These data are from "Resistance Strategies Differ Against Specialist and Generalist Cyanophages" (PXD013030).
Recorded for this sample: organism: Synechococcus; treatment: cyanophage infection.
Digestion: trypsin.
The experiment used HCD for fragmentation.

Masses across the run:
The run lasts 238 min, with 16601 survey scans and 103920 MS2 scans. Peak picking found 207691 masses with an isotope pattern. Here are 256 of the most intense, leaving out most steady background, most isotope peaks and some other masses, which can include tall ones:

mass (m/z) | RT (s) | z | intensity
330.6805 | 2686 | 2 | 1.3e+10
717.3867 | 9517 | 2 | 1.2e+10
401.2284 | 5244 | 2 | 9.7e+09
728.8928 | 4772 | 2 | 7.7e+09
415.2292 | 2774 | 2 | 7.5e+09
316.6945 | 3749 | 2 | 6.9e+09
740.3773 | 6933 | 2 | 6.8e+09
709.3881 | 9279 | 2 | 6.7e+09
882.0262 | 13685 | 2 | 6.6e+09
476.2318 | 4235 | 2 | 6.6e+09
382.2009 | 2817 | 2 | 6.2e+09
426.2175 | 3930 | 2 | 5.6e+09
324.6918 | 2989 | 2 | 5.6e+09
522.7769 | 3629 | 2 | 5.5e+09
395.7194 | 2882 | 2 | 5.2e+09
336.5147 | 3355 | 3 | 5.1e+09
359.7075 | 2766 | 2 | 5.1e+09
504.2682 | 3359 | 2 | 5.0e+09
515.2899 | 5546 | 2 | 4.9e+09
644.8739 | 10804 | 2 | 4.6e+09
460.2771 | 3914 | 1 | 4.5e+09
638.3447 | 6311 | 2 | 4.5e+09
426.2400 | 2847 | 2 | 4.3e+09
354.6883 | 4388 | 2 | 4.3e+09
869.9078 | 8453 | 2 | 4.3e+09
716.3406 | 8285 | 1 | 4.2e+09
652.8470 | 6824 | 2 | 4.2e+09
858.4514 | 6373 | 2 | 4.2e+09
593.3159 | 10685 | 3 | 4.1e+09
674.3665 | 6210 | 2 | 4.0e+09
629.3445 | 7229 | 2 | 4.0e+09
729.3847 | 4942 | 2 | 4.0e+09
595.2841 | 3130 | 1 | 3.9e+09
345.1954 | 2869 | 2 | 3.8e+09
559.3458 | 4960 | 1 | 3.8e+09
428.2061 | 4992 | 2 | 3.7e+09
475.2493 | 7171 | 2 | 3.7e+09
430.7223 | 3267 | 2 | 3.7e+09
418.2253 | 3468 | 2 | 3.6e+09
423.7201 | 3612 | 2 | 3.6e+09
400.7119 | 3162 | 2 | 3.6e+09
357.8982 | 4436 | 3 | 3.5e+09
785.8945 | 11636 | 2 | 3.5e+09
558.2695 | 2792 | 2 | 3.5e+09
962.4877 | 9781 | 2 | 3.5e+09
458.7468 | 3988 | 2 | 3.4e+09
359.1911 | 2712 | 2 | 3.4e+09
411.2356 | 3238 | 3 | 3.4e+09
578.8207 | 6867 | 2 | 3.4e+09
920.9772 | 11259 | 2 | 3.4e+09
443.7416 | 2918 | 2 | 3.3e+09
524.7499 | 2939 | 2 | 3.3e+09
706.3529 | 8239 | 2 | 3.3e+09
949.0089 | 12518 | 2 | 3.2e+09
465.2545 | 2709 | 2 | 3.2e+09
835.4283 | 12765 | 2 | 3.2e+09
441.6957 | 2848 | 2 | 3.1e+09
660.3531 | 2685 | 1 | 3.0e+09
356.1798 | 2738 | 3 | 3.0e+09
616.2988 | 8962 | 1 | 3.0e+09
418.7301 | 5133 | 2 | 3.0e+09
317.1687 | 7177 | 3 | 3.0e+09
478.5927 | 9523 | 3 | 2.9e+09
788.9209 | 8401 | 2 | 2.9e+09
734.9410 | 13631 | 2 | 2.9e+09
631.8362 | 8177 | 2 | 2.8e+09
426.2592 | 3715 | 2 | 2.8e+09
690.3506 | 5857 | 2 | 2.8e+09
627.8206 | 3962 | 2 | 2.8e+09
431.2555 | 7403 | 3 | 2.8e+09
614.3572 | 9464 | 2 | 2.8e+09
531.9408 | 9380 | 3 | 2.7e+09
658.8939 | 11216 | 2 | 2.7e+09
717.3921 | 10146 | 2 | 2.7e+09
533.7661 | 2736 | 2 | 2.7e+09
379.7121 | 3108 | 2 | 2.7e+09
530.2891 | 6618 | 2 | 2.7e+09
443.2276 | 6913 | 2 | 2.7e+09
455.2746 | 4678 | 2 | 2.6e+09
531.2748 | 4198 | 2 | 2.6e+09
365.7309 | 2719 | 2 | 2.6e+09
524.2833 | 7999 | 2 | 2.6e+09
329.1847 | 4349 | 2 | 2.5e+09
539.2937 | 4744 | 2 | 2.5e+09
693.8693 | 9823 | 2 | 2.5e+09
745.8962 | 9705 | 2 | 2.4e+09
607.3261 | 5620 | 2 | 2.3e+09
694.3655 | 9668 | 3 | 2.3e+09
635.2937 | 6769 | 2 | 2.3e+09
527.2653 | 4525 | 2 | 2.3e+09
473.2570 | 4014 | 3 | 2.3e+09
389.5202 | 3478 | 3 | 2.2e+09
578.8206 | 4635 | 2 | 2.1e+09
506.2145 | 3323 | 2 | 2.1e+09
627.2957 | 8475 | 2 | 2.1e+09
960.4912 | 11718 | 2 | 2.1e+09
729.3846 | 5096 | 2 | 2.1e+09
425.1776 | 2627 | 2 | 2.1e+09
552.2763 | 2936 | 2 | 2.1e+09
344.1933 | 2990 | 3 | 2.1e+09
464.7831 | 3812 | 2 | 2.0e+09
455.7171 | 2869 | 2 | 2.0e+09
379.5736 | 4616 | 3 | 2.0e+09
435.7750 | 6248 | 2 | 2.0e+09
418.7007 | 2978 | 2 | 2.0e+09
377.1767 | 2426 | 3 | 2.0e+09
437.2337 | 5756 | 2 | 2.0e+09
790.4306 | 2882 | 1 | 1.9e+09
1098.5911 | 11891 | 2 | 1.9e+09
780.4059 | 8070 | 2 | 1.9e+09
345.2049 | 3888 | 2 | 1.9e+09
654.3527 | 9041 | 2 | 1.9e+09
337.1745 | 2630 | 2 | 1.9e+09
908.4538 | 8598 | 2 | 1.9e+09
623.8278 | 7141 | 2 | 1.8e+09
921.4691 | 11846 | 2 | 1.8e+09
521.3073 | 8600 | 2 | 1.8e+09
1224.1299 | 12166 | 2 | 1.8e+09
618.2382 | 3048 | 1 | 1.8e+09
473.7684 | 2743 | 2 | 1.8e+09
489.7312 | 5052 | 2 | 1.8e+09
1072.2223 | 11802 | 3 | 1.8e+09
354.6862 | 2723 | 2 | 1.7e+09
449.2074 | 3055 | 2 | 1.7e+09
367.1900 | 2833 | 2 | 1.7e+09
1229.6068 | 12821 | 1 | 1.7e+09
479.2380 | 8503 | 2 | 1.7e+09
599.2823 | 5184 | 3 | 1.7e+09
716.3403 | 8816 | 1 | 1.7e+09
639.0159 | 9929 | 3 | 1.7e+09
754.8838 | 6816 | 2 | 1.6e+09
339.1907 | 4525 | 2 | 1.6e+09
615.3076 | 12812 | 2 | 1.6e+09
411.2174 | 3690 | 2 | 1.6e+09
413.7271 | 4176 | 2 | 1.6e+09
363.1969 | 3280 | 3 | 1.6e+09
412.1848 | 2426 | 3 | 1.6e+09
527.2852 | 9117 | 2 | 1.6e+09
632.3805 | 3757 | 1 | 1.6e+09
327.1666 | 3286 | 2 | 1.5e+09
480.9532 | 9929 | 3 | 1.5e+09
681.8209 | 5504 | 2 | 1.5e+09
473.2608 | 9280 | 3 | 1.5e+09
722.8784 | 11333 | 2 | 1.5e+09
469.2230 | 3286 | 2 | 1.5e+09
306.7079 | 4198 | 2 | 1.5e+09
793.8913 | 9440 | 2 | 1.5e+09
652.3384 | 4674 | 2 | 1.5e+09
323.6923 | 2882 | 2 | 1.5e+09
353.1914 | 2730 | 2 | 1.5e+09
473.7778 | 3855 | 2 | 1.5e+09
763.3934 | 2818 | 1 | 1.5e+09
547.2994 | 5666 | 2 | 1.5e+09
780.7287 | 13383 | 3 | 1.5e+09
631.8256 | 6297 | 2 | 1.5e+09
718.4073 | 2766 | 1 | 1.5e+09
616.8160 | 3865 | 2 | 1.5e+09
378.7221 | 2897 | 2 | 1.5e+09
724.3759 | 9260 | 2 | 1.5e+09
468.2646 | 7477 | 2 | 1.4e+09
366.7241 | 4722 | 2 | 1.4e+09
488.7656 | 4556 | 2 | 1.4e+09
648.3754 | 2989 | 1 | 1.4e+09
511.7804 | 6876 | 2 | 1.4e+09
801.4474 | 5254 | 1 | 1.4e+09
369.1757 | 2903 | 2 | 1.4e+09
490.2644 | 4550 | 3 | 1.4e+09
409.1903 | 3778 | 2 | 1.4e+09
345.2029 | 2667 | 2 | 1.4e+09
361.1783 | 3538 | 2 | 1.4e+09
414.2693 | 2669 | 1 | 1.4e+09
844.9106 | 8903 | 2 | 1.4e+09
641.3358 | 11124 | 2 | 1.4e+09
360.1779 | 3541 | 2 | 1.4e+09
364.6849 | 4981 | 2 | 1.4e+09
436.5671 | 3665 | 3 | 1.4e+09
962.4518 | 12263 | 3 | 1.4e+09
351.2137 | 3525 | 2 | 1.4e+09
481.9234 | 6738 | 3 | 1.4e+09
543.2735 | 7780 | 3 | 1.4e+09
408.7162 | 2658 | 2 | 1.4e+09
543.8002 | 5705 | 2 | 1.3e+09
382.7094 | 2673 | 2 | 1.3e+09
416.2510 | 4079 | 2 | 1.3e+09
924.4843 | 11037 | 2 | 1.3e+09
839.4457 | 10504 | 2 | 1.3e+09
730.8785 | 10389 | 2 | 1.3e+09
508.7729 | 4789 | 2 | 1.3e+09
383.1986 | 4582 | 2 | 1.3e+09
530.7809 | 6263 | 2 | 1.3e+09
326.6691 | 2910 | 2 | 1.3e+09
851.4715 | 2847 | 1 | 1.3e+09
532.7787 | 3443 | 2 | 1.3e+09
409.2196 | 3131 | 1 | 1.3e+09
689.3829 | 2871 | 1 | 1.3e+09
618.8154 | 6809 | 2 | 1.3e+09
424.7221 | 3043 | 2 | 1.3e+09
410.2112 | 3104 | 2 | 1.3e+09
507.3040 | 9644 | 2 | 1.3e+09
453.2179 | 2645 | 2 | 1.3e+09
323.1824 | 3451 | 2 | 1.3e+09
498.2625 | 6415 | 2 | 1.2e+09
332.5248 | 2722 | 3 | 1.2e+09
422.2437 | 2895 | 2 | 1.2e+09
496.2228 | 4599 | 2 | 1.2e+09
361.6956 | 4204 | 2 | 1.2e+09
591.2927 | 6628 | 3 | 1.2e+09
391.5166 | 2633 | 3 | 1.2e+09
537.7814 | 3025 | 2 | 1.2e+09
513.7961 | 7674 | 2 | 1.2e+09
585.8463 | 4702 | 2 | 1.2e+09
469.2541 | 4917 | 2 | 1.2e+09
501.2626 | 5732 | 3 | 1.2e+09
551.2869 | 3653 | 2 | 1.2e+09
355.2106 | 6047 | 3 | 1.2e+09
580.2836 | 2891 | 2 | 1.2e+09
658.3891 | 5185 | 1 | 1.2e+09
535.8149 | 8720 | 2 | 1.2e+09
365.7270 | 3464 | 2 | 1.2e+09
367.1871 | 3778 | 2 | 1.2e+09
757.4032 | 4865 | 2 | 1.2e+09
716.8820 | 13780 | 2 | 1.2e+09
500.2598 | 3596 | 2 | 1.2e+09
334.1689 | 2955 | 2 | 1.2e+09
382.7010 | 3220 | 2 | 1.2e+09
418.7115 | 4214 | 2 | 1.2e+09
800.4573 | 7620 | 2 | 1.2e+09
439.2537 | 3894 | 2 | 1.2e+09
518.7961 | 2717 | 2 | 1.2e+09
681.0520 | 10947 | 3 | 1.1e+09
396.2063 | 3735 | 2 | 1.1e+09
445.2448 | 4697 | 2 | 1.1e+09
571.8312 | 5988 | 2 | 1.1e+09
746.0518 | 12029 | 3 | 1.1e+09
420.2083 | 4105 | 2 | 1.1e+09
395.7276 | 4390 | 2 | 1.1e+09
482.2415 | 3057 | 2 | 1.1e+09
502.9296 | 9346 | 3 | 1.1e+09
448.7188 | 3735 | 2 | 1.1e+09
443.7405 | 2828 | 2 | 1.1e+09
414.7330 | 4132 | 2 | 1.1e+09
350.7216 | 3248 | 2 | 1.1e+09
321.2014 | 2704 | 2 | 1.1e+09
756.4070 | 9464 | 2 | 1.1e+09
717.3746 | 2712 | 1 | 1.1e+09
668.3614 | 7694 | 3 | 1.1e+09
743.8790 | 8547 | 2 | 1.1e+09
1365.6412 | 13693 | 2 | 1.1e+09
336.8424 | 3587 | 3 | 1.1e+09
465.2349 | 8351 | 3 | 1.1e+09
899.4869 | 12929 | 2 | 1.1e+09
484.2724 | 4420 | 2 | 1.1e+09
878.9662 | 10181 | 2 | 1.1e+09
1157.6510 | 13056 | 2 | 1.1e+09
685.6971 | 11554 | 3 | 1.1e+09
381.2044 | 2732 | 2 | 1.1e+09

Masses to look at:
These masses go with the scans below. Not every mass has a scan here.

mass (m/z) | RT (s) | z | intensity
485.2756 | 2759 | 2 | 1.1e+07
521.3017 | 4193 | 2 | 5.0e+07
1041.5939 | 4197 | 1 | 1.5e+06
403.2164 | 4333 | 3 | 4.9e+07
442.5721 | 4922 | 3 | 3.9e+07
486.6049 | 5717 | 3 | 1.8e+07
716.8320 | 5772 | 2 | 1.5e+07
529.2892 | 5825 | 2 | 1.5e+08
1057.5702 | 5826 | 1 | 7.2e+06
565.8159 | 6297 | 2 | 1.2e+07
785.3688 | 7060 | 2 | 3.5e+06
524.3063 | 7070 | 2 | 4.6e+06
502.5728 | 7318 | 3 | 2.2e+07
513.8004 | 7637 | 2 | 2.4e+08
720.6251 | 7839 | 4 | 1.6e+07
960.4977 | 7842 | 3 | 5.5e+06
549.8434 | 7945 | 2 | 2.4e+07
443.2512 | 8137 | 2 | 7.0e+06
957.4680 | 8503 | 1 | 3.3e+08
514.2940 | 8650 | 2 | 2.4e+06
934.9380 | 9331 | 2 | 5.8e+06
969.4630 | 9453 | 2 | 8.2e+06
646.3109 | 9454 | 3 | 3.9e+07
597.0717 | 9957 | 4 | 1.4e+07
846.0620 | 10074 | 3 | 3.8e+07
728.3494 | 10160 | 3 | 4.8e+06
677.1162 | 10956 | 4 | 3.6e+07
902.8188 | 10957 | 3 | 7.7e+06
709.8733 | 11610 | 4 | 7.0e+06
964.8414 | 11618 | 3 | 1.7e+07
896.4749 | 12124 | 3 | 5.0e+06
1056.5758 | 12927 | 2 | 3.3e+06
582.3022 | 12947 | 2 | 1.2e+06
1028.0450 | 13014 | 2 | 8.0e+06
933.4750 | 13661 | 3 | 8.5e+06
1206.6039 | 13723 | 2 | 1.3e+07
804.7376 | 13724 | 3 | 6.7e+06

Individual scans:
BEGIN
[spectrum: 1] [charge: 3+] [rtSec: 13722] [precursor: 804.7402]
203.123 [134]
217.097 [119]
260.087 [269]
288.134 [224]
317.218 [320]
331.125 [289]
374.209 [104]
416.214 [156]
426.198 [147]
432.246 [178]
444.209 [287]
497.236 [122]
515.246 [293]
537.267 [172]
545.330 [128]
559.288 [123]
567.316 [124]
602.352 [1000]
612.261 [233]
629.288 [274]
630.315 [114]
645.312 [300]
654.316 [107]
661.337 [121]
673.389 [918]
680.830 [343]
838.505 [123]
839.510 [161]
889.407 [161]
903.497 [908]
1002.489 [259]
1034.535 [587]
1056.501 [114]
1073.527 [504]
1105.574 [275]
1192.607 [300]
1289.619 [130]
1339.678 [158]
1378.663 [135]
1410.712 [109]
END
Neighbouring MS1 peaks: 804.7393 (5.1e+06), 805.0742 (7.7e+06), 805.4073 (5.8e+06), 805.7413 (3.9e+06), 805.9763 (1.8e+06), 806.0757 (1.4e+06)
Best match: SGDALANPYLAFSAMVMAGLDGIK - 0.99
What each peak is:
317.218: y3
432.246: y4
545.330: y5
602.352: y6
673.389: y7
903.497: y9
1034.535: y10
1105.574: y11
1192.607: y12
1339.678: y13
1410.712: y14
260.087: b3
331.125: b4
444.209: b5
515.246: b6
629.288: b7
889.407: b9
1002.489: b10
1073.527: b11
1378.663: b14
661.337: y13-H2O(2+)
426.198: b5-H2O
497.236: b6-H2O
612.261: b7-NH3
1056.501: b11-NH3
1289.619: b13-H2O
416.214: a5
374.209: internal PYL

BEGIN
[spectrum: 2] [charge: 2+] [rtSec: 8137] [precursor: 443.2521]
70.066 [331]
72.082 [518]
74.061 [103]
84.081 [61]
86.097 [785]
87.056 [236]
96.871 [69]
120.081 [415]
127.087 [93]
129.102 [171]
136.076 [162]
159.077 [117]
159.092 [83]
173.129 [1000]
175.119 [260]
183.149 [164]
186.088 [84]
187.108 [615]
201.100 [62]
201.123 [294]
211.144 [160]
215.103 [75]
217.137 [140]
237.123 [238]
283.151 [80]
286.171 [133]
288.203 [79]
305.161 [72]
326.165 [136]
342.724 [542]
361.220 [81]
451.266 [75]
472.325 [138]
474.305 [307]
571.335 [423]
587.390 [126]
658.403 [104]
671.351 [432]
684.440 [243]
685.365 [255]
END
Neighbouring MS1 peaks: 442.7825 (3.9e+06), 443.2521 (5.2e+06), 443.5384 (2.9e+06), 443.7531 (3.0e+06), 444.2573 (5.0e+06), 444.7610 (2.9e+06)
Best match: SLNPWLR - 0.95
What each peak is:
175.119: y1
288.203: y2
571.335: y4
286.171: y4(2+)
201.123: b2
173.129: a2
70.066: Imm-P
86.097: Imm-L/I
87.056: Imm-N
159.092: Imm-W

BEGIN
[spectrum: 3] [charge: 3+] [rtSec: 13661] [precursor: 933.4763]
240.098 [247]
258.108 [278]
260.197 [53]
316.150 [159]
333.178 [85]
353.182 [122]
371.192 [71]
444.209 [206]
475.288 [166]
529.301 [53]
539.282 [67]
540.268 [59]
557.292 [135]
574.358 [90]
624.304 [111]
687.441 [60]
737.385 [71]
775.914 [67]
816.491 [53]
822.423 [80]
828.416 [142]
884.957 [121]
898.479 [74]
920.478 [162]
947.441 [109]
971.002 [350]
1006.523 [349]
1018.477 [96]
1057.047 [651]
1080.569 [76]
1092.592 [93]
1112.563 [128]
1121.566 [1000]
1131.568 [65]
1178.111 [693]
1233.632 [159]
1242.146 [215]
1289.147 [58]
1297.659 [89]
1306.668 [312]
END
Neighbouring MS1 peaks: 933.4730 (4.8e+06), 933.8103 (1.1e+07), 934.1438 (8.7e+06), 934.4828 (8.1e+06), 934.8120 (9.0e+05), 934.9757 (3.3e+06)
Best match: SVEQLETATAIYREDFEEIVSQLK - 0.99
What each peak is:
260.197: y2
475.288: y4
574.358: y5
687.441: y6
816.491: y7
1092.592: y9
828.416: y13(2+)
884.957: y14(2+)
920.478: y15(2+)
971.002: y16(2+)
1006.523: y17(2+)
1057.047: y18(2+)
1121.566: y19(2+)
1178.111: y20(2+)
1242.146: y21(2+)
316.150: b3
444.209: b4
557.292: b5
1112.563: y19-H2O(2+)
1233.632: y21-NH3(2+)
1297.659: y22-H2O(2+)
539.282: b5-H2O
540.268: b5-NH3
529.301: a5
240.098: internal EQ-H2O
258.108: internal EQ
353.182: internal EQL-H2O
371.192: internal EQL

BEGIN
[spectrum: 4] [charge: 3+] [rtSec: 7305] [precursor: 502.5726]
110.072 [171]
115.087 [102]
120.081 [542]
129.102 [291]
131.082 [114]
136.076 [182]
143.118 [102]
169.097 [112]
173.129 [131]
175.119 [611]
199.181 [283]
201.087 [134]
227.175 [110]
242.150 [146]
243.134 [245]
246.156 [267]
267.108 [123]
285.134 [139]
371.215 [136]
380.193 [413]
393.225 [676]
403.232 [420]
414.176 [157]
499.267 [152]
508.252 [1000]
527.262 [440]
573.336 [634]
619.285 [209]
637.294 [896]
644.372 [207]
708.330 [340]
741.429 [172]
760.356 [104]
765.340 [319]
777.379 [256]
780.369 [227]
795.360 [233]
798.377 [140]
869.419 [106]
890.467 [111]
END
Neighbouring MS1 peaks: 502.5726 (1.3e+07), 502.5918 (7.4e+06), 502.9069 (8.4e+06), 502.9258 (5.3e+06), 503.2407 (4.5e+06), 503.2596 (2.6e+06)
Best match: IEHFPSSAEDFAR - 0.99
What each peak is:
175.119: y1
246.156: y2
393.225: y3
508.252: y4
637.294: y5
708.330: y6
795.360: y7
243.134: b2
380.193: b3
527.262: b4
798.377: b7
869.419: b8
619.285: y5-H2O
780.369: b7-H2O
499.267: a4
201.087: internal AE
267.108: internal EH
285.134: internal HF
414.176: internal EHF
110.072: Imm-H
120.081: Imm-F

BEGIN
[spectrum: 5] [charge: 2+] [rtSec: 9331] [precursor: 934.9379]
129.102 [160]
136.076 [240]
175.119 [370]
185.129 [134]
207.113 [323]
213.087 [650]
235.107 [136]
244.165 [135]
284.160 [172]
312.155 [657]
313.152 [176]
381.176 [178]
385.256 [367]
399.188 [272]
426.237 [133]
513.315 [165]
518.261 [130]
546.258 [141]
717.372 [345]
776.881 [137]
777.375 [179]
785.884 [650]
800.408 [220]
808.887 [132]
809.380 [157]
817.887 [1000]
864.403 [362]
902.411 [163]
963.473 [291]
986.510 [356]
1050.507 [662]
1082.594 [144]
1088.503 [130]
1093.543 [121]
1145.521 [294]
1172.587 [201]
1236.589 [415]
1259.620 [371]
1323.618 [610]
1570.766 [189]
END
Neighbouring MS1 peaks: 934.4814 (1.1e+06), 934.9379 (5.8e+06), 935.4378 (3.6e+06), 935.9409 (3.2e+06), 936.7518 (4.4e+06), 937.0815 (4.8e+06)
Best match: AYPDVSWSVM(ox)GM(ox)QPLR - 0.99
What each peak is:
175.119: y1
385.256: y3
513.315: y4
717.372: y6
864.403: y7
963.473: y8
1050.507: y9
1236.589: y10
1323.618: y11
817.887: y14(2+)
235.107: b2
546.258: b5
800.408: y7-CH4SO
986.510: y9-CH4SO
1172.587: y10-CH4SO
1259.620: y11-CH4SO
1570.766: y14-CH4SO
785.884: y14-CH4SO(2+)
808.887: y14-H2O(2+)
809.380: y14-NH3(2+)
1088.503: b10-CH4SO
1145.521: b11-CH4SO
207.113: a2
518.261: a5
213.087: internal PD
312.155: internal PDV
399.188: internal PDVS
136.076: Imm-Y

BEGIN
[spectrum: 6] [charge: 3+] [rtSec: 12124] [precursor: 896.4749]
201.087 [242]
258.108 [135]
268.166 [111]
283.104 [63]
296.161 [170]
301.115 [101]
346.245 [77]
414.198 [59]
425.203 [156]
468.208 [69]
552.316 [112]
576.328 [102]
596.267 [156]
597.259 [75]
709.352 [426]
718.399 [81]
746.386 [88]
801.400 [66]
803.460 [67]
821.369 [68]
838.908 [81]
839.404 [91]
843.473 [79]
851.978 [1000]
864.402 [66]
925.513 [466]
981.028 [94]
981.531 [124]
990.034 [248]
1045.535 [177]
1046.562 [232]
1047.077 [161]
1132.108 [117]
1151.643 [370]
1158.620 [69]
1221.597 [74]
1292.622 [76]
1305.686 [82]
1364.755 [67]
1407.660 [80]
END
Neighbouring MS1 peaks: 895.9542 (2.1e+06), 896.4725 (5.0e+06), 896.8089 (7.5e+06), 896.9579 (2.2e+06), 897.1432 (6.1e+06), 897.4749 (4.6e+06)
Best match: (pyro)-QLAEGNLEFPGLANVPTHLELDKAK - 0.90
What each peak is:
346.245: y3
1151.643: y10
576.328: y10(2+)
1364.755: y12
718.399: y13(2+)
851.978: y16(2+)
925.513: y17(2+)
990.034: y18(2+)
1132.108: y21(2+)
296.161: b3
425.203: b4
596.267: b6
709.352: b7
843.473: y16-NH3(2+)
981.028: y18-H2O(2+)
821.369: b8-NH3
268.166: a3
201.087: internal AE
283.104: internal EGN-H2O
301.115: internal EGN
414.198: internal EGNL
552.316: internal PGLANV
981.531: y18-H2O(2+) 13C
Probably co-isolated: EQEVFIGELPLMTER, 2+, precursor 895.96. Ions: b2 258.108, y6 746.386, y9 1045.535, y10 1158.620, y11 1305.686

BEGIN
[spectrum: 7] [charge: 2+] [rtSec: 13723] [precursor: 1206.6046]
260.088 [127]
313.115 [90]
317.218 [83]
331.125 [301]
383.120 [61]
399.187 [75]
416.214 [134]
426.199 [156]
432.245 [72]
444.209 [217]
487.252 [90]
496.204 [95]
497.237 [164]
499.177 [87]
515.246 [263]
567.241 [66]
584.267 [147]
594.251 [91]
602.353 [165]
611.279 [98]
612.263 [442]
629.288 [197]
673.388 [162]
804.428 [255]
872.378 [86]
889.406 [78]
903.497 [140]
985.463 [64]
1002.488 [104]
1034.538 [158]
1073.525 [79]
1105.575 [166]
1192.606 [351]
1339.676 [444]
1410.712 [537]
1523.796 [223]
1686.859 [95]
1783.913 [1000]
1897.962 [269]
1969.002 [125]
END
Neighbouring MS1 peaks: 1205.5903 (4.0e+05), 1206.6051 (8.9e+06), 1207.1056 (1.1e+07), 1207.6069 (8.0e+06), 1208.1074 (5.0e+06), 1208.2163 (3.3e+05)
The same neutral mass as scan 1, in a different charge state and at about the same time. Shared peaks include scan 1's y6, y7, y9, y10, y11, y12, y13 and y14.
Best match: SGDALANPYLAFSAMVMAGLDGIK - 0.99
What each peak is:
317.218: y3
432.245: y4
602.353: y6
673.388: y7
804.428: y8
903.497: y9
1034.538: y10
1105.575: y11
1192.606: y12
1339.676: y13
1410.712: y14
1523.796: y15
1686.859: y16
1783.913: y17
1897.962: y18
1969.002: y19
260.088: b3
331.125: b4
444.209: b5
515.246: b6
629.288: b7
889.406: b9
1002.488: b10
1073.525: b11
313.115: b4-H2O
426.199: b5-H2O
497.237: b6-H2O
611.279: b7-H2O
612.263: b7-NH3
872.378: b9-NH3
985.463: b10-NH3
416.214: a5
487.252: a6

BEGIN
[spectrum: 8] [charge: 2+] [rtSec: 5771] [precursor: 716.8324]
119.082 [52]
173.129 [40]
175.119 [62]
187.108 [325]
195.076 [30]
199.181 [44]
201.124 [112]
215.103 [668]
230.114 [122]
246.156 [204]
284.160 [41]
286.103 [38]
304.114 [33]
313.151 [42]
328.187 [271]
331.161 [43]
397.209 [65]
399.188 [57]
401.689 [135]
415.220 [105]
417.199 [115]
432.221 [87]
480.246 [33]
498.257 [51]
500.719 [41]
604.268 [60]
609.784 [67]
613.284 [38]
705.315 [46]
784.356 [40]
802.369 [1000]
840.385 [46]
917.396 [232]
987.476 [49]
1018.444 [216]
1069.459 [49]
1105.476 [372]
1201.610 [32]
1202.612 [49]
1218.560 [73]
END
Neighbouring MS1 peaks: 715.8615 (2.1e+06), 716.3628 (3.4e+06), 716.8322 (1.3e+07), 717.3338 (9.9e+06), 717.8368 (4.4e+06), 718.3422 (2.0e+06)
Best match: DVLSTDPTGDADAR - 0.99
What each peak is:
175.119: y1
246.156: y2
432.221: y4
604.268: y6
705.315: y7
802.369: y8
401.689: y8(2+)
917.396: y9
1018.444: y10
1105.476: y11
1218.560: y12
609.784: y12(2+)
215.103: b2
328.187: b3
415.220: b4
784.356: y8-H2O
500.719: y10-H2O(2+)
397.209: b4-H2O
498.257: b5-H2O
613.284: b6-H2O
187.108: a2
173.129: internal LS-CO
201.124: internal LS
286.103: internal STD-H2O
304.114: internal STD
417.199: internal LSTD

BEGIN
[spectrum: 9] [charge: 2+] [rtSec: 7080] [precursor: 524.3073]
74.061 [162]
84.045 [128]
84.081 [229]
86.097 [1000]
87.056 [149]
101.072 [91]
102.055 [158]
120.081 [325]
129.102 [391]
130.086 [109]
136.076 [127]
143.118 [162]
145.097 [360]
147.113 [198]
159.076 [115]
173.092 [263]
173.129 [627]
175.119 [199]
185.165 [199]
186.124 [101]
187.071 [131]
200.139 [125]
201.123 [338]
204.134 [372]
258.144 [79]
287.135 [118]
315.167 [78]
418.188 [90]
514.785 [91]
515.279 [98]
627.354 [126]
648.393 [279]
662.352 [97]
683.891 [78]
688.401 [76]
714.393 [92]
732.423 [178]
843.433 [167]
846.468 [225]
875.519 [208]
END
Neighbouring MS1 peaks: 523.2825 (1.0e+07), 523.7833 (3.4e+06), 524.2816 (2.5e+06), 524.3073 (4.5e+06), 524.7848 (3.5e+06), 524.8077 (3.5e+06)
Best match: TANITLSVTK - 0.90
What each peak is:
147.113: y1
648.393: y6
875.519: y8
173.092: b2
287.135: b3
129.102: y1-H2O
130.086: y1-NH3
74.061: a1
145.097: a2
84.081: Imm-K-NH3
86.097: Imm-L/I
87.056: Imm-N

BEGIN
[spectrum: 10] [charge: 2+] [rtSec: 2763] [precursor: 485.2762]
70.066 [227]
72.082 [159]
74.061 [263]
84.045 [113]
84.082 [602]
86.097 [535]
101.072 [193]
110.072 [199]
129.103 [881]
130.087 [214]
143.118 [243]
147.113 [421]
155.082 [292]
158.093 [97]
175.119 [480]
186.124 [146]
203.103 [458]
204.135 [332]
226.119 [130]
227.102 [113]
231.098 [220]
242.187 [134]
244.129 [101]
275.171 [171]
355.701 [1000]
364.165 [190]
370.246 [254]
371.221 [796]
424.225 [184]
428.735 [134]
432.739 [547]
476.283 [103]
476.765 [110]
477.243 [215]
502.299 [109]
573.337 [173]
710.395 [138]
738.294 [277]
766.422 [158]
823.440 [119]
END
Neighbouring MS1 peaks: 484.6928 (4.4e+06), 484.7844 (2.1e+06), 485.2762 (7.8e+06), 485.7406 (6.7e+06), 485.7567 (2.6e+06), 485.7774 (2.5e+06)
Best match: LDNRPVAGK - 0.98
What each peak is:
147.113: y1
204.135: y2
275.171: y3
371.221: y7(2+)
428.735: y8(2+)
766.422: b7
823.440: b8
129.103: y1-H2O
130.087: y1-NH3
186.124: y2-H2O
476.765: precursor-NH3(2+)
70.066: Imm-P
72.082: Imm-V
84.082: Imm-K-NH3
86.097: Imm-L/I

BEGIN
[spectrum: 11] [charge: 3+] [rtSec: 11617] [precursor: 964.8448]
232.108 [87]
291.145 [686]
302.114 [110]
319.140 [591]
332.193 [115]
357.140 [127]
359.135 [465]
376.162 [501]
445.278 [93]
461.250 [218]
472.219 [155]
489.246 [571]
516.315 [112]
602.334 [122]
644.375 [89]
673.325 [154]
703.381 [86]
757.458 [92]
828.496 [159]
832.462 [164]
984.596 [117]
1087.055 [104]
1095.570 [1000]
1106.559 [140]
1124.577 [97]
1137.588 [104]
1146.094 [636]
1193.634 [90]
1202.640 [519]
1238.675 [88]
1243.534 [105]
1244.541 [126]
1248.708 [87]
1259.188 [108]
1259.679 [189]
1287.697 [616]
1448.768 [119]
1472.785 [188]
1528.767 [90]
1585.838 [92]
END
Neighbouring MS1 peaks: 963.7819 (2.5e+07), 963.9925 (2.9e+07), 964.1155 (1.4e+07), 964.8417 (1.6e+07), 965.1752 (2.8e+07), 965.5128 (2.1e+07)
Best match: (cam)-NFGLLTPIEQHHAETYGVALQALQGK - 0.50
What each peak is:
332.193: y3
445.278: y4
516.315: y5
644.375: y6
757.458: y7
828.496: y8
984.596: y10
1248.708: y12
1448.768: y14
1585.838: y15
1095.570: y20(2+)
1146.094: y21(2+)
1202.640: y22(2+)
1259.188: y23(2+)
1287.697: y24(2+)
319.140: b2
376.162: b3
489.246: b4
602.334: b5
703.381: b6
1087.055: y20-NH3(2+)
1137.588: y21-NH3(2+)
1193.634: y22-H2O(2+)
302.114: b2-NH3
359.135: b3-NH3
472.219: b4-NH3
291.145: a2
461.250: a4
1259.679: y23(2+) 13C

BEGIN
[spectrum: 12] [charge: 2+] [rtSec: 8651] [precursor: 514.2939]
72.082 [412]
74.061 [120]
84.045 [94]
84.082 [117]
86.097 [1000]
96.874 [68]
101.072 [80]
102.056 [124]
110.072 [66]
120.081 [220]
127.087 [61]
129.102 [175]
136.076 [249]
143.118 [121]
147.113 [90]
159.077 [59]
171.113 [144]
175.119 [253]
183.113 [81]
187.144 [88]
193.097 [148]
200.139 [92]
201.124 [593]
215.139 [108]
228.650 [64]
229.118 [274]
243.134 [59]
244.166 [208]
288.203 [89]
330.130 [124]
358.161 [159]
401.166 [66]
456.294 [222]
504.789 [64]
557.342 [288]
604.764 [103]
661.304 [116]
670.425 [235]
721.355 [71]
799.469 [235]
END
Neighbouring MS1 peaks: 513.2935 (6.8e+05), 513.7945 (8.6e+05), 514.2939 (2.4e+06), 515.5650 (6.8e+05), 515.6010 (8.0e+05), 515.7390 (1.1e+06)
Best match: N(deam)LEITPALR - 0.98
What each peak is:
175.119: y1
288.203: y2
456.294: y4
228.650: y4(2+)
557.342: y5
670.425: y6
799.469: y7
229.118: b2
358.161: b3
201.124: a2
187.144: internal IT-CO
215.139: internal IT
243.134: internal LE
74.061: Imm-T
84.045: Imm-E-H2O
86.097: Imm-L/I
102.056: Imm-E

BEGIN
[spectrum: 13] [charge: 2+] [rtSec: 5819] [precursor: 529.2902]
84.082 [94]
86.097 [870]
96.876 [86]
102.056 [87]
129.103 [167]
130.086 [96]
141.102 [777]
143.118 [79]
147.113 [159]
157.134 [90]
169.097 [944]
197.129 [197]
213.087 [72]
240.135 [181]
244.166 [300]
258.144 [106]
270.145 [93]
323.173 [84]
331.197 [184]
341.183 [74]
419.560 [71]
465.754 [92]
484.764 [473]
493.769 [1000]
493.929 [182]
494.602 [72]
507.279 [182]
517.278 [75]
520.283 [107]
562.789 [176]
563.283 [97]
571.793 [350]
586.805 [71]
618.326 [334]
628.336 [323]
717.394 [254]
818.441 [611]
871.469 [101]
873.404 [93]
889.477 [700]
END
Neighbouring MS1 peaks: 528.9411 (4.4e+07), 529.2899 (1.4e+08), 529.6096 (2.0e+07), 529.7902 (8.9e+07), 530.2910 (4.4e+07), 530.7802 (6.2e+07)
Best match: APATVTWSPK - 0.99
What each peak is:
147.113: y1
244.166: y2
331.197: y3
517.278: y4
618.326: y5
717.394: y6
818.441: y7
889.477: y8
493.769: y9(2+)
169.097: b2
240.135: b3
341.183: b4
129.103: y1-H2O
130.086: y1-NH3
871.469: y8-H2O
484.764: y9-H2O(2+)
323.173: b4-H2O
141.102: a2
520.283: precursor-H2O(2+)
270.145: internal PAT
84.082: Imm-K-NH3

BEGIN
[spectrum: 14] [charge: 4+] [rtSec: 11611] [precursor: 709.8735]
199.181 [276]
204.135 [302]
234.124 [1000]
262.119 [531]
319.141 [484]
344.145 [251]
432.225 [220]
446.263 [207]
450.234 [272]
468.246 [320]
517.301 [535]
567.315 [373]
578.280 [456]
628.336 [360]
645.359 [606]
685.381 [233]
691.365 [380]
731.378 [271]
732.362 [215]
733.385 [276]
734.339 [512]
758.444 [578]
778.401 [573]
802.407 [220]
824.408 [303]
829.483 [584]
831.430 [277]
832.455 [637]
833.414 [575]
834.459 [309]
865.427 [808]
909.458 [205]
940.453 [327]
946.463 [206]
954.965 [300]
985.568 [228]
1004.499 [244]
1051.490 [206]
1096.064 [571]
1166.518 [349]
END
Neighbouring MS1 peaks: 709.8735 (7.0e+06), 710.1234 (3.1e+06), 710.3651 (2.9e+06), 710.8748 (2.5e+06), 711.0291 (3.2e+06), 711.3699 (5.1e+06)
Best match: NFGLLTPIEQHHAETYGVALQALQ(deam)GK - 0.85
What each peak is:
204.135: y2
446.263: y4
517.301: y5
645.359: y6
758.444: y7
829.483: y8
985.568: y10
1096.064: y20(2+)
262.119: b2
319.141: b3
432.225: b4
954.965: b17(2+)
1004.499: b18(2+)
731.378: b20(3+)
946.463: b17-NH3(2+)
234.124: a2
468.246: internal PIEQ

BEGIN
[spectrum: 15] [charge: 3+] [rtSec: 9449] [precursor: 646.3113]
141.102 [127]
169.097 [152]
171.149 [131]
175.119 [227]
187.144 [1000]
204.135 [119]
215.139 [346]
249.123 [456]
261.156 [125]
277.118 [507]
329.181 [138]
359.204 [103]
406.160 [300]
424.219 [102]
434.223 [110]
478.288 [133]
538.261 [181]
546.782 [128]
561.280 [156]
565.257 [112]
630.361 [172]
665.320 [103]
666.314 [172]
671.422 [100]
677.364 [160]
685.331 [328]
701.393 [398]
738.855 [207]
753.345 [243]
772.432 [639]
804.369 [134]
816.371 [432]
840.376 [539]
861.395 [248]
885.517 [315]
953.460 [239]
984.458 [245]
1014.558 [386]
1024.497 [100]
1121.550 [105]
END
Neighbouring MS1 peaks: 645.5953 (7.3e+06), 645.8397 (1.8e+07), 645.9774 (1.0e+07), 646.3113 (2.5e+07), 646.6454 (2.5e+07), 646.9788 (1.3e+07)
Best match: ATHDIFMPALSSTMTEGK - 0.99
What each peak is:
204.135: y2
434.223: y4
666.314: y6
753.345: y7
840.376: y8
953.460: y9
1024.497: y10
1121.550: y11
561.280: y11(2+)
538.261: b5
685.331: b6
816.371: b7
984.458: b9
Probably co-isolated: FEELAANLIDR, 2+, precursor 645.84. Ions: y1 175.119, b2 277.118, b3 406.160, y5 630.361, y6 701.393, y7 772.432, y8 885.517, y9 1014.558

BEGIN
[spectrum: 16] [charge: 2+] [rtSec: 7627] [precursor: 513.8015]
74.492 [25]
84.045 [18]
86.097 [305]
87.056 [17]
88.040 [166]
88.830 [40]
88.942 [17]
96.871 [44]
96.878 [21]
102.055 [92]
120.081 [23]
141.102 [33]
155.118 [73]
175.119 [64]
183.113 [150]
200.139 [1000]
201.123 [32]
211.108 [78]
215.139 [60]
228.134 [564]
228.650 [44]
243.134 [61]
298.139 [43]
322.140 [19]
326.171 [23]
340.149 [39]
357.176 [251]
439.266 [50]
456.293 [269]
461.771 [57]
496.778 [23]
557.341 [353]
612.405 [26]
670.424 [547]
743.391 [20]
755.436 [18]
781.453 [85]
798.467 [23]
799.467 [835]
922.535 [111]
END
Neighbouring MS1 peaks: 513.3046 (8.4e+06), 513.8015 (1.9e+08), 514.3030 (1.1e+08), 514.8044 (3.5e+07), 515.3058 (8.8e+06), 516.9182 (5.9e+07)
Compared with scan 12, this peptide measures about 0.98 Da lighter. Shared peaks include scan 12's y1, y4, y4(2+), y5, y6 and y7. Moved by the same mass: that scan's b2 to 228.134, b3 to 357.176.
Best match: NLEITPALR - 0.99
What each peak is:
175.119: y1
456.293: y4
228.650: y4(2+)
557.341: y5
670.424: y6
799.467: y7
228.134: b2
357.176: b3
439.266: y4-NH3
781.453: y7-H2O
211.108: b2-NH3
340.149: b3-NH3
87.056: a1
200.139: a2
215.139: internal IT
243.134: internal LE
84.045: Imm-E-H2O
86.097: Imm-L/I
102.055: Imm-E

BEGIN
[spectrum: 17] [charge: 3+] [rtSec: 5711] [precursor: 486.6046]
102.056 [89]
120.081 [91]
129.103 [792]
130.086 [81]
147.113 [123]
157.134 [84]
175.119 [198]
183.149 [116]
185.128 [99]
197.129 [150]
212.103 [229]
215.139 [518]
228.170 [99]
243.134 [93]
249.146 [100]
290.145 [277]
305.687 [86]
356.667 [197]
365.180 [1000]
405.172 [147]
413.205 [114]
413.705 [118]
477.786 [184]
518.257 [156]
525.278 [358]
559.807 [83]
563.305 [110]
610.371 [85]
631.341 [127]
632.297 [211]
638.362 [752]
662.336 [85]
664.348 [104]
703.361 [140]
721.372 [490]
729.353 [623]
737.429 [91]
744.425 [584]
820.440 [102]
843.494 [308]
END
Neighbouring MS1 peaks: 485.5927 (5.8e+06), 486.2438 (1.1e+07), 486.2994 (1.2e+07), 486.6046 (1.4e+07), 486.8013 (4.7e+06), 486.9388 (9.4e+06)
Best match: N(deam)GRPVLVGTTSVEK - 0.85
What each peak is:
147.113: y1
563.305: y5
664.348: y6
721.372: y7
820.440: y8
525.278: b5
638.362: b6
737.429: b7
129.103: y1-H2O
130.086: y1-NH3
703.361: y7-H2O
610.371: a6
102.056: Imm-E

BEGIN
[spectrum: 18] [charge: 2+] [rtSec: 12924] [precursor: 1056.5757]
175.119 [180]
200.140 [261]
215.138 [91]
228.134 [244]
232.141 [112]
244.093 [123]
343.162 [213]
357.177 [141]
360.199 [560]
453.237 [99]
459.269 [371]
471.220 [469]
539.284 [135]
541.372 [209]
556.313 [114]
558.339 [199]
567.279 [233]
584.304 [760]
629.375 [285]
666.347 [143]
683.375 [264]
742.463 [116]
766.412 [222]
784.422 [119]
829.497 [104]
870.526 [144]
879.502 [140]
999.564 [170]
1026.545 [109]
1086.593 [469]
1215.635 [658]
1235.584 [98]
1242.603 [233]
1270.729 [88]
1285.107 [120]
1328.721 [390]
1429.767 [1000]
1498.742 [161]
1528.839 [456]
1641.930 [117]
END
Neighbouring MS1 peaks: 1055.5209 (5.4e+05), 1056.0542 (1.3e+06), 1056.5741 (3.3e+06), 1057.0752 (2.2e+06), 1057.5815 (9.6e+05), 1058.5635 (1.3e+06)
Best match: (cam)-GLDQLVTLESEQIAVVGAGR - 0.40
What each peak is:
175.119: y1
232.141: y2
360.199: y4
459.269: y5
558.339: y6
629.375: y7
742.463: y8
870.526: y9
999.564: y10
1086.593: y11
1215.635: y12
1328.721: y13
1429.767: y14
1528.839: y15
1641.930: y16
228.134: b2
343.162: b3
471.220: b4
584.304: b5
683.375: b6
784.422: b7
1026.545: b9
567.279: b5-NH3
666.347: b6-NH3
766.412: b7-H2O
879.502: b8-H2O
200.140: a2
556.313: a5
215.138: internal TL
244.093: internal DQ
357.177: internal LDQ

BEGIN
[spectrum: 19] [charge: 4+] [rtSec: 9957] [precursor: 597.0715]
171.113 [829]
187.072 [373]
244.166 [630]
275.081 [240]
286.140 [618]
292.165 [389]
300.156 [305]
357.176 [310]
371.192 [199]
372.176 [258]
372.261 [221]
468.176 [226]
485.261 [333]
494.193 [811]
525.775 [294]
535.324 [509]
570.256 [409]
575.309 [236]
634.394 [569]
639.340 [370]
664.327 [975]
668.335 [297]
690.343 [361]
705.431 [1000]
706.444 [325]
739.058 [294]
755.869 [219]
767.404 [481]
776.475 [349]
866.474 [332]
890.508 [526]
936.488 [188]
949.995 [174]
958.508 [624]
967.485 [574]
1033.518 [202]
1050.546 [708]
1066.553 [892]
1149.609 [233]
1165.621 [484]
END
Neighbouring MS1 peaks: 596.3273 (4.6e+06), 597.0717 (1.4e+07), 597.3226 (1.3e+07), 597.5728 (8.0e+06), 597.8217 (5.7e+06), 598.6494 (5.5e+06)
Best match: AVDALPDRLDAVVC(cam)NAAVYKPK - 0.98
What each peak is:
244.166: y2
372.261: y3
535.324: y4
634.394: y5
705.431: y6
890.508: y8
1050.546: y9
525.775: y9(2+)
1149.609: y10
575.309: y10(2+)
958.508: y17(2+)
639.340: y17(3+)
739.058: y20(3+)
171.113: b2
286.140: b3
357.176: b4
1066.553: b10
1033.518: y9-NH3
949.995: y17-NH3(2+)
664.327: b7-H2O
187.072: internal DA
275.081: internal C(cam)N
292.165: internal YK
300.156: internal DAL
668.335: internal PDRLDA

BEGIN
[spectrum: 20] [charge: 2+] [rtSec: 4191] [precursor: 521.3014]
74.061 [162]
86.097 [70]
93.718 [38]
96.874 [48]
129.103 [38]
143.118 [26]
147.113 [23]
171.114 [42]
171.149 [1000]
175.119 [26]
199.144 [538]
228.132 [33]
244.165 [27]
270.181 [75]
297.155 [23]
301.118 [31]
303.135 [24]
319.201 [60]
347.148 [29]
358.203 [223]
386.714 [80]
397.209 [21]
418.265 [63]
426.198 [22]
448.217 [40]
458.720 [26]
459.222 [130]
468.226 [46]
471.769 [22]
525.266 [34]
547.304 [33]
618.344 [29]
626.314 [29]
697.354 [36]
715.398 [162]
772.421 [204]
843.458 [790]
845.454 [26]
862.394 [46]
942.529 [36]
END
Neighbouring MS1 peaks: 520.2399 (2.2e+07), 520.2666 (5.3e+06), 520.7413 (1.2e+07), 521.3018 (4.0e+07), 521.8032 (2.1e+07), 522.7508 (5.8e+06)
Best match: VVAGPAEVTAK - 0.99
What each peak is:
147.113: y1
319.201: y3
418.265: y4
547.304: y5
618.344: y6
715.398: y7
358.203: y7(2+)
772.421: y8
386.714: y8(2+)
843.458: y9
942.529: y10
471.769: y10(2+)
199.144: b2
270.181: b3
129.103: y1-H2O
171.149: a2
143.118: internal VA-CO
171.114: internal VA
228.132: internal VAG
297.155: internal AGPA
397.209: internal PAEV
74.061: Imm-T

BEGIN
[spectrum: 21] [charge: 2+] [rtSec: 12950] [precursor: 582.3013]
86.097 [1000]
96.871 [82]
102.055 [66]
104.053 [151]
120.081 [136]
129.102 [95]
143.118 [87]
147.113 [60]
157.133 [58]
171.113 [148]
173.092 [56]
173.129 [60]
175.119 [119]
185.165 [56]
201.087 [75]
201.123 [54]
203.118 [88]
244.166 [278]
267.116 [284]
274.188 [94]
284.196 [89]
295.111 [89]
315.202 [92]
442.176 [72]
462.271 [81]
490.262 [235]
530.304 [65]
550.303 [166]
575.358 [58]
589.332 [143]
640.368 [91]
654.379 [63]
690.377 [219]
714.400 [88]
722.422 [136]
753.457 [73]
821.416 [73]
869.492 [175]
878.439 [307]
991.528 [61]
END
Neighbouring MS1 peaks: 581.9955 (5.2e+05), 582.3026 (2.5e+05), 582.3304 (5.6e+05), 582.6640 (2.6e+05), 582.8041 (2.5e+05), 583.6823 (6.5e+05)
Best match: M(ox)FFFLFAPK - 0.99
What each peak is:
147.113: y1
244.166: y2
315.202: y3
462.271: y4
575.358: y5
722.422: y6
869.492: y7
295.111: b2
442.176: b3
129.102: y1-H2O
267.116: a2
550.303: precursor-CH4SO(2+)
86.097: Imm-L/I
104.053: Imm-M
120.081: Imm-F
Probably co-isolated: VALVEAGIIGMTVSEVR, 3+, precursor 582.00. Ions: b2 171.113, y1 175.119, y2 274.188, b3 284.196, y4 490.262, y5 589.332, b7 640.368, y6 690.377, y7 821.416, y8 878.439, y9 991.528

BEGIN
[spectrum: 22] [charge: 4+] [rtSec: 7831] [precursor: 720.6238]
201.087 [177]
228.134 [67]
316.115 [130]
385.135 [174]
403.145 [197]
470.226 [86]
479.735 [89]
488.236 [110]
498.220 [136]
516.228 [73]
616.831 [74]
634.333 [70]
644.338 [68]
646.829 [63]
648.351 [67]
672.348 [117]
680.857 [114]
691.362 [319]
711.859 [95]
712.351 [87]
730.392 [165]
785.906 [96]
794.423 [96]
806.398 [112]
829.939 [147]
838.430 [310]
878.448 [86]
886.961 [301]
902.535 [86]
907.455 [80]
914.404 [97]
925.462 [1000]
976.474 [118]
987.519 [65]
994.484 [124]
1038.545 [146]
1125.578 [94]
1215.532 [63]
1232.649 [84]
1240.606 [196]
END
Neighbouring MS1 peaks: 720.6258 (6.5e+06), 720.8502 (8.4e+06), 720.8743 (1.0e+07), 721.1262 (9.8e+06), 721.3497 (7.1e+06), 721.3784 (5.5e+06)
Best match: KTFQETATSLNAQVQSQDGQVETLKK - 0.90
What each peak is:
902.535: y8
1232.649: y11
616.831: y11(2+)
680.857: y12(2+)
730.392: y13(2+)
794.423: y14(2+)
829.939: y15(2+)
886.961: y16(2+)
806.398: b7
907.455: b8
994.484: b9
646.829: b12(2+)
672.348: y12-NH3(2+)
785.906: y14-NH3(2+)
878.448: y16-NH3(2+)
976.474: b9-H2O
Probably co-isolated: AEDSISFGADSTLK, 2+, precursor 720.85. Ions: b2 201.087, b3 316.115, b4 403.145, b5 516.228, y7 691.362, y8 838.430, y9 925.462, y10 1038.545, y11 1125.578, y12 1240.606

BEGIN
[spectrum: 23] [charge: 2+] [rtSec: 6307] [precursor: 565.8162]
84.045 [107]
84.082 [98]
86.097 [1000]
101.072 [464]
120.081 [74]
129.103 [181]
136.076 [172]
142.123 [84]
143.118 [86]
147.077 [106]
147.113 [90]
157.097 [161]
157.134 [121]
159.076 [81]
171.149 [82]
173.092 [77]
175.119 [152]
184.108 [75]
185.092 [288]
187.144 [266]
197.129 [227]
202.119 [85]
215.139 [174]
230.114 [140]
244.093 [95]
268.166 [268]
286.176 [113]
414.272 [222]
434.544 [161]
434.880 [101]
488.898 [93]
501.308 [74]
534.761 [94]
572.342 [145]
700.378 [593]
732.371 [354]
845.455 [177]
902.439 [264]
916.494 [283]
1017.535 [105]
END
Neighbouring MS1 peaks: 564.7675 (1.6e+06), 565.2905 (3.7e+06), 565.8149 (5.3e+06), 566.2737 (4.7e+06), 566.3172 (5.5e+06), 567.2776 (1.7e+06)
Best match: ITALC(cam)ASPGLK - 0.99
What each peak is:
147.113: y1
414.272: y4
501.308: y5
572.342: y6
732.371: y7
845.455: y8
916.494: y9
1017.535: y10
215.139: b2
286.176: b3
129.103: y1-H2O
197.129: b2-H2O
268.166: b3-H2O
187.144: a2
157.097: internal SP-CO
159.076: internal AS
173.092: internal TA
185.092: internal SP
84.082: Imm-K-NH3
86.097: Imm-L/I

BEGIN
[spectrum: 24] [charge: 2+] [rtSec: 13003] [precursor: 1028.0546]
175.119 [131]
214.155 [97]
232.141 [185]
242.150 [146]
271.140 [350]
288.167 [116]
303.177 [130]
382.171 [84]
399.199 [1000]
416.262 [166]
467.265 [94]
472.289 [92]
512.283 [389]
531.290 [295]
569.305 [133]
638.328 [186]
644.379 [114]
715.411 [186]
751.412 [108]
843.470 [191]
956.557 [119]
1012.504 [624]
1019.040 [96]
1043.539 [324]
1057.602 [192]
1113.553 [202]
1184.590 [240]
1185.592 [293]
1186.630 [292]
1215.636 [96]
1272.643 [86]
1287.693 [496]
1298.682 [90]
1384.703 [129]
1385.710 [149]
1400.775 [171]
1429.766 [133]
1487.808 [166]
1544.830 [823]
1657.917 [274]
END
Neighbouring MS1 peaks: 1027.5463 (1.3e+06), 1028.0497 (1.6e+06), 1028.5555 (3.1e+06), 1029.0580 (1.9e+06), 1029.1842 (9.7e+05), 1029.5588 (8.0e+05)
Best match: GLDQLVTLESEQIAVVGAGR - 0.90
What each peak is:
175.119: y1
232.141: y2
303.177: y3
1215.636: y12
1429.766: y14
1185.592: b11

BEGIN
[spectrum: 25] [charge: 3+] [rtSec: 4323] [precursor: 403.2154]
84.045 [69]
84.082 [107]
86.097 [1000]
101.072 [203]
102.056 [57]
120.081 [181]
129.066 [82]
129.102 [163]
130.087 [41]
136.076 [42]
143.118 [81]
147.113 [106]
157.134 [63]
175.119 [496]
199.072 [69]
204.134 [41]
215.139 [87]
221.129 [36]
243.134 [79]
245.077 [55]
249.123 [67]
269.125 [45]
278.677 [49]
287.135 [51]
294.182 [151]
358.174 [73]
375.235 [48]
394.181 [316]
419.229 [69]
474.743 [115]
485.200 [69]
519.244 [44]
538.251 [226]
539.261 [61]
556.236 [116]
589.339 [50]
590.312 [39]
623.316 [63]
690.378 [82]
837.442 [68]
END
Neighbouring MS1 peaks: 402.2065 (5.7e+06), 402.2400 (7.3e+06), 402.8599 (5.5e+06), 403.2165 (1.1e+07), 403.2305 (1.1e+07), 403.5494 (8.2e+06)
Best match: GAIEFTAK(cam)EGK - 0.60; or GAIEFTAKE(cam)GK - 0.15
What each peak is for the first candidate:
147.113: y1
204.134: y2
690.378: y6
837.442: y7
419.229: y7(2+)
129.066: b2
129.102: y1-H2O
130.087: y1-NH3
474.743: y8-H2O(2+)
101.072: a2
215.139: internal IE-CO
221.129: internal FT-CO
243.134: internal IE
249.123: internal FT
84.045: Imm-E-H2O
84.082: Imm-K-NH3
86.097: Imm-L/I
102.056: Imm-E
120.081: Imm-F

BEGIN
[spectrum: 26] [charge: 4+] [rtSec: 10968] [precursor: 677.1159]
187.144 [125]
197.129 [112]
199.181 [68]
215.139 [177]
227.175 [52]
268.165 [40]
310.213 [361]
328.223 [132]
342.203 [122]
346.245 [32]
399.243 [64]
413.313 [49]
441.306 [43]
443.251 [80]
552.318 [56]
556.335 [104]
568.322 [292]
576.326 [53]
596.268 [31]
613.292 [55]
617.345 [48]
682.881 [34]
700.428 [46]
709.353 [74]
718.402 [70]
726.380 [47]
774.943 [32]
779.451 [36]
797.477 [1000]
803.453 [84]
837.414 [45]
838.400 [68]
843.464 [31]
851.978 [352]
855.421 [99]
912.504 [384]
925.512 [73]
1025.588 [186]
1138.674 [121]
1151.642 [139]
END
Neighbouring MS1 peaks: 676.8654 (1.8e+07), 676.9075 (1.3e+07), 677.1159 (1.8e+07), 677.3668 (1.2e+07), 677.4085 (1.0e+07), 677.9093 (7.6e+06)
Best match: QLAEGNLEFPGLANVPTHLELDKAK at M+1 - 0.90
What each peak is:
346.245: y3
1151.642: y10
576.326: y10(2+)
682.881: y12(2+)
718.402: y13(2+)
774.943: y14(2+)
803.453: y15(2+)
851.978: y16(2+)
568.322: y16(3+)
925.512: y17(2+)
617.345: y17(3+)
613.292: b6
726.380: b7
855.421: b8
843.464: y16-NH3(2+)
596.268: b6-NH3
709.353: b7-NH3
837.414: b8-H2O
838.400: b8-NH3
268.165: internal PGL
552.318: internal PGLANV

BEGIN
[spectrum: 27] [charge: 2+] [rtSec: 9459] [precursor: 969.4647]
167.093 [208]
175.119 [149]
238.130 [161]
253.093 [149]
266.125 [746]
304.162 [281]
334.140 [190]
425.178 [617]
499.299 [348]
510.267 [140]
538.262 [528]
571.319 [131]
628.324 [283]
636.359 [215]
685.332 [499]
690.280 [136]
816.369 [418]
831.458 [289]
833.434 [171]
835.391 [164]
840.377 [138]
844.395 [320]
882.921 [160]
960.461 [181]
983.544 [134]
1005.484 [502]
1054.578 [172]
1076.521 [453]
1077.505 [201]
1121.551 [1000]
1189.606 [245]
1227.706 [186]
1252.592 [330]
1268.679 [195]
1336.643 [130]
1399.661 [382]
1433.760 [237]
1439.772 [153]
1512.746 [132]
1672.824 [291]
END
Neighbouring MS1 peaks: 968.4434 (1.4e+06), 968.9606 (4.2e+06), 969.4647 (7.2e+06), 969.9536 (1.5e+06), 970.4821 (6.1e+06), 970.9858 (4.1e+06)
Best match: ATHDIFMPALSSTMTEGK at M+1 - 0.90
What each peak is:
840.377: y8
1121.551: y11
1252.592: y12
1399.661: y13
1512.746: y14
882.921: y16(2+)
425.178: b4
538.262: b5
685.332: b6
816.369: b7
510.267: a5

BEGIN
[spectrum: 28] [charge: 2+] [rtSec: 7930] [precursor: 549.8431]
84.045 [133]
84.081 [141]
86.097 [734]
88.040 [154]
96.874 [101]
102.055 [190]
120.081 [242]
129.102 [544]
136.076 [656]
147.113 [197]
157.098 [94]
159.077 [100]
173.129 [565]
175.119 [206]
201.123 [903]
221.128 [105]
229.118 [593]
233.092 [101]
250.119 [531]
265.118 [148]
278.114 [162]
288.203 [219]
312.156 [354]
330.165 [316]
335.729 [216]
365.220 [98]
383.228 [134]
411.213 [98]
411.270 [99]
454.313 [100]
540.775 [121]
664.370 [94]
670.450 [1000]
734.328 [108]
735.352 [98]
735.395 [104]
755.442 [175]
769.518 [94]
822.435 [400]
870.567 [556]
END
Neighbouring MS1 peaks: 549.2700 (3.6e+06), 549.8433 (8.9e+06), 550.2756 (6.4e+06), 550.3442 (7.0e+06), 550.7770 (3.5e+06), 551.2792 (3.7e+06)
Best match: VETVPITVIK - 0.90
What each peak is:
147.113: y1
670.450: y6
335.729: y6(2+)
769.518: y7
870.567: y8
229.118: b2
330.165: b3
129.102: y1-H2O
312.156: b3-H2O
201.123: a2
84.045: Imm-E-H2O
84.081: Imm-K-NH3
86.097: Imm-L/I
102.055: Imm-E

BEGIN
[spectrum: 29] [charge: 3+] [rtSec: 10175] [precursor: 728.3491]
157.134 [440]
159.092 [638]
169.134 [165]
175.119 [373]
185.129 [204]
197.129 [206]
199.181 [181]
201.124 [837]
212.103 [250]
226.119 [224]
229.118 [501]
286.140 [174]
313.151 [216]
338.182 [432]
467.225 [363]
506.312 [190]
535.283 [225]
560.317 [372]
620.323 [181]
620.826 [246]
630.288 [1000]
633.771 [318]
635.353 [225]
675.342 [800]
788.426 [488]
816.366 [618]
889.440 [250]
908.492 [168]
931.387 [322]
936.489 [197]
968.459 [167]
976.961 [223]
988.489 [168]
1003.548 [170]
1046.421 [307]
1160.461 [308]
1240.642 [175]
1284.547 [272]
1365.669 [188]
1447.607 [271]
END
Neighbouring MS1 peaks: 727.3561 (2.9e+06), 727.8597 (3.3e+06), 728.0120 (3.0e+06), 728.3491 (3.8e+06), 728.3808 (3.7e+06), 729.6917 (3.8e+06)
Best match: VEGLVHVSSLNDDWYEYR at M+2 - 0.99
What each peak is:
175.119: y1
338.182: y2
467.225: y3
630.288: y4
816.366: y5
931.387: y6
1046.421: y7
1160.461: y8
1447.607: y11
976.961: y16(2+)
229.118: b2
286.140: b3
635.353: b6
908.492: b9
1365.669: b13
1003.548: b10-H2O
201.124: a2
159.092: Imm-W

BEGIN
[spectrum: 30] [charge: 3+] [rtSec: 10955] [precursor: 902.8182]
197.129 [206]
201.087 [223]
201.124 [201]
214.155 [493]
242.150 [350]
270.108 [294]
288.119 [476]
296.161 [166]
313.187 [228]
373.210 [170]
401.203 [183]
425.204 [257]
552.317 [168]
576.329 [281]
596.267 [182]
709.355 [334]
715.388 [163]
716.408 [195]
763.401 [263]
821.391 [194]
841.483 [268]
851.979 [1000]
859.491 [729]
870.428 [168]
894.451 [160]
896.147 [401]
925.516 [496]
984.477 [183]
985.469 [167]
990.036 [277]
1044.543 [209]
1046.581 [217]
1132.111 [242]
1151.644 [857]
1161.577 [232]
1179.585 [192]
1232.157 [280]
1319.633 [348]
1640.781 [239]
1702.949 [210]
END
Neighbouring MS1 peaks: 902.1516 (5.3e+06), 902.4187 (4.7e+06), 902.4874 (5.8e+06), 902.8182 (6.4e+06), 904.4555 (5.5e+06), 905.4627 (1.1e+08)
Best match: QLAEGNLEFPGLANVPTHLELDKAK at M+2 - 0.90
What each peak is:
1151.644: y10
576.329: y10(2+)
1702.949: y16
851.979: y16(2+)
925.516: y17(2+)
990.036: y18(2+)
1046.581: y19(2+)
1132.111: y21(2+)
1232.157: y23(2+)
242.150: b2
313.187: b3
201.124: y2-NH3
296.161: b3-NH3
425.204: b4-NH3
596.267: b6-NH3
709.355: b7-NH3
984.477: b9-H2O
985.469: b9-NH3
214.155: a2
896.147: precursor-H2O(3+)
197.129: internal VP
201.087: internal AE
552.317: internal PGLANV

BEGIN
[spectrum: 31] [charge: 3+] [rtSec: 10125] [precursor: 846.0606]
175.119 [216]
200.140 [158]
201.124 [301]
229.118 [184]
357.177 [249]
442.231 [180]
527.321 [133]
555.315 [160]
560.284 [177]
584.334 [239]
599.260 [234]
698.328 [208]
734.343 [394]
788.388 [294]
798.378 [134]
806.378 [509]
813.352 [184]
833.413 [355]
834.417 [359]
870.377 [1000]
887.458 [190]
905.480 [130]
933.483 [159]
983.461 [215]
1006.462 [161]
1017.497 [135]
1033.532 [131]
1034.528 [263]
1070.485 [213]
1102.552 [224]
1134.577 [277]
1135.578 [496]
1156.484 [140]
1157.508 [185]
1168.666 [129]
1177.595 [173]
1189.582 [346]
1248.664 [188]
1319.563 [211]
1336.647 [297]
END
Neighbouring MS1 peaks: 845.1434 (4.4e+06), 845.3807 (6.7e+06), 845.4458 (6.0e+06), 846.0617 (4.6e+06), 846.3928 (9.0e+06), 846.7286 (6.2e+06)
Best match: AKPAEFFLDADSSSSLGDVNYM(ox)R - 0.90
What each peak is:
175.119: y1
599.260: y4
698.328: y5
813.352: y6
870.377: y7
983.461: y8
1070.485: y9
200.140: b2
806.378: y7-CH4SO
887.458: b8-NH3

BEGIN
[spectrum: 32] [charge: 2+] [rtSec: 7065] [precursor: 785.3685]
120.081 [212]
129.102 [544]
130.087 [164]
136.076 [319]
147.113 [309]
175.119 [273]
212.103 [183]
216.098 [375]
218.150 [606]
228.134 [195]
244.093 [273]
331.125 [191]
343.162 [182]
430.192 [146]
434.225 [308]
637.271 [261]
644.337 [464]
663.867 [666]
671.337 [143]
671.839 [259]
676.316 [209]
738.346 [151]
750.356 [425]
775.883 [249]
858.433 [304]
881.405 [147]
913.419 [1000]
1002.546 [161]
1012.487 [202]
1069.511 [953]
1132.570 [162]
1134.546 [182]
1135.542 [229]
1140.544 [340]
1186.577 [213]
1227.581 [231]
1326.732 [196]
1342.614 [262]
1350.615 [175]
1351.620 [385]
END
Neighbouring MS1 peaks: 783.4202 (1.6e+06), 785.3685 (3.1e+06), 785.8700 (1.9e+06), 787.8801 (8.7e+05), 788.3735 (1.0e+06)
Best match: GAVDSAGVYLNC(cam)STR - 0.99
What each peak is:
175.119: y1
637.271: y5
750.356: y6
913.419: y7
1012.487: y8
1069.511: y9
1140.544: y10
1227.581: y11
1342.614: y12
228.134: b3
343.162: b4
430.192: b5
216.098: internal SAG
331.125: internal DSAG
136.076: Imm-Y

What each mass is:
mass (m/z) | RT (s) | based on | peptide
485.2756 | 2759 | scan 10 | LDNRPVAGK
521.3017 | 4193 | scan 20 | VVAGPAEVTAK
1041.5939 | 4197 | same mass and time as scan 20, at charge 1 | VVAGPAEVTAK
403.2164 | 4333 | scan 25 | GAIEFTAK(cam)EGK (uncertain)
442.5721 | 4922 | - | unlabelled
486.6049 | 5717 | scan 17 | N(deam)GRPVLVGTTSVEK
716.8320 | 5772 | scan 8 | DVLSTDPTGDADAR
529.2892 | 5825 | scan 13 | APATVTWSPK
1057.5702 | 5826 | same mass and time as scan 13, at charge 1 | APATVTWSPK
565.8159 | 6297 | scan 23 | ITALC(cam)ASPGLK
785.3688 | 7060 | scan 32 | GAVDSAGVYLNC(cam)STR
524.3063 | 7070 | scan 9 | TANITLSVTK
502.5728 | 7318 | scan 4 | IEHFPSSAEDFAR
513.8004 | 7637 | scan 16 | NLEITPALR
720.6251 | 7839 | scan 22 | KTFQETATSLNAQVQSQDGQVETLKK
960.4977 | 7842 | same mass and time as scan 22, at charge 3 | KTFQETATSLNAQVQSQDGQVETLKK
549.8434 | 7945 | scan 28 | VETVPITVIK
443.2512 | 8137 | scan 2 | SLNPWLR
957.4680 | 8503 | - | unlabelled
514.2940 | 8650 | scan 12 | N(deam)LEITPALR
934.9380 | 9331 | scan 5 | AYPDVSWSVM(ox)GM(ox)QPLR
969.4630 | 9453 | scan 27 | ATHDIFMPALSSTMTEGK at M+1
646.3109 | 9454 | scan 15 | ATHDIFMPALSSTMTEGK
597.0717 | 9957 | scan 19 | AVDALPDRLDAVVC(cam)NAAVYKPK
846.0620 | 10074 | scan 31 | AKPAEFFLDADSSSSLGDVNYM(ox)R
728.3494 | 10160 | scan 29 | VEGLVHVSSLNDDWYEYR at M+2
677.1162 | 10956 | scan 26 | QLAEGNLEFPGLANVPTHLELDKAK at M+1
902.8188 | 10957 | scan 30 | QLAEGNLEFPGLANVPTHLELDKAK at M+2
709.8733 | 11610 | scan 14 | NFGLLTPIEQHHAETYGVALQALQ(deam)GK
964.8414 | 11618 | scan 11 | (cam)-NFGLLTPIEQHHAETYGVALQALQGK (uncertain)
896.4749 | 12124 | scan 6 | (pyro)-QLAEGNLEFPGLANVPTHLELDKAK
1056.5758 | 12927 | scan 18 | (cam)-GLDQLVTLESEQIAVVGAGR (only a guess)
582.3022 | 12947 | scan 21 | M(ox)FFFLFAPK
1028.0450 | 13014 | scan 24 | GLDQLVTLESEQIAVVGAGR
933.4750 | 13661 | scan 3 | SVEQLETATAIYREDFEEIVSQLK
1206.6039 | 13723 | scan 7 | SGDALANPYLAFSAMVMAGLDGIK
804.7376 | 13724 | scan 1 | SGDALANPYLAFSAMVMAGLDGIK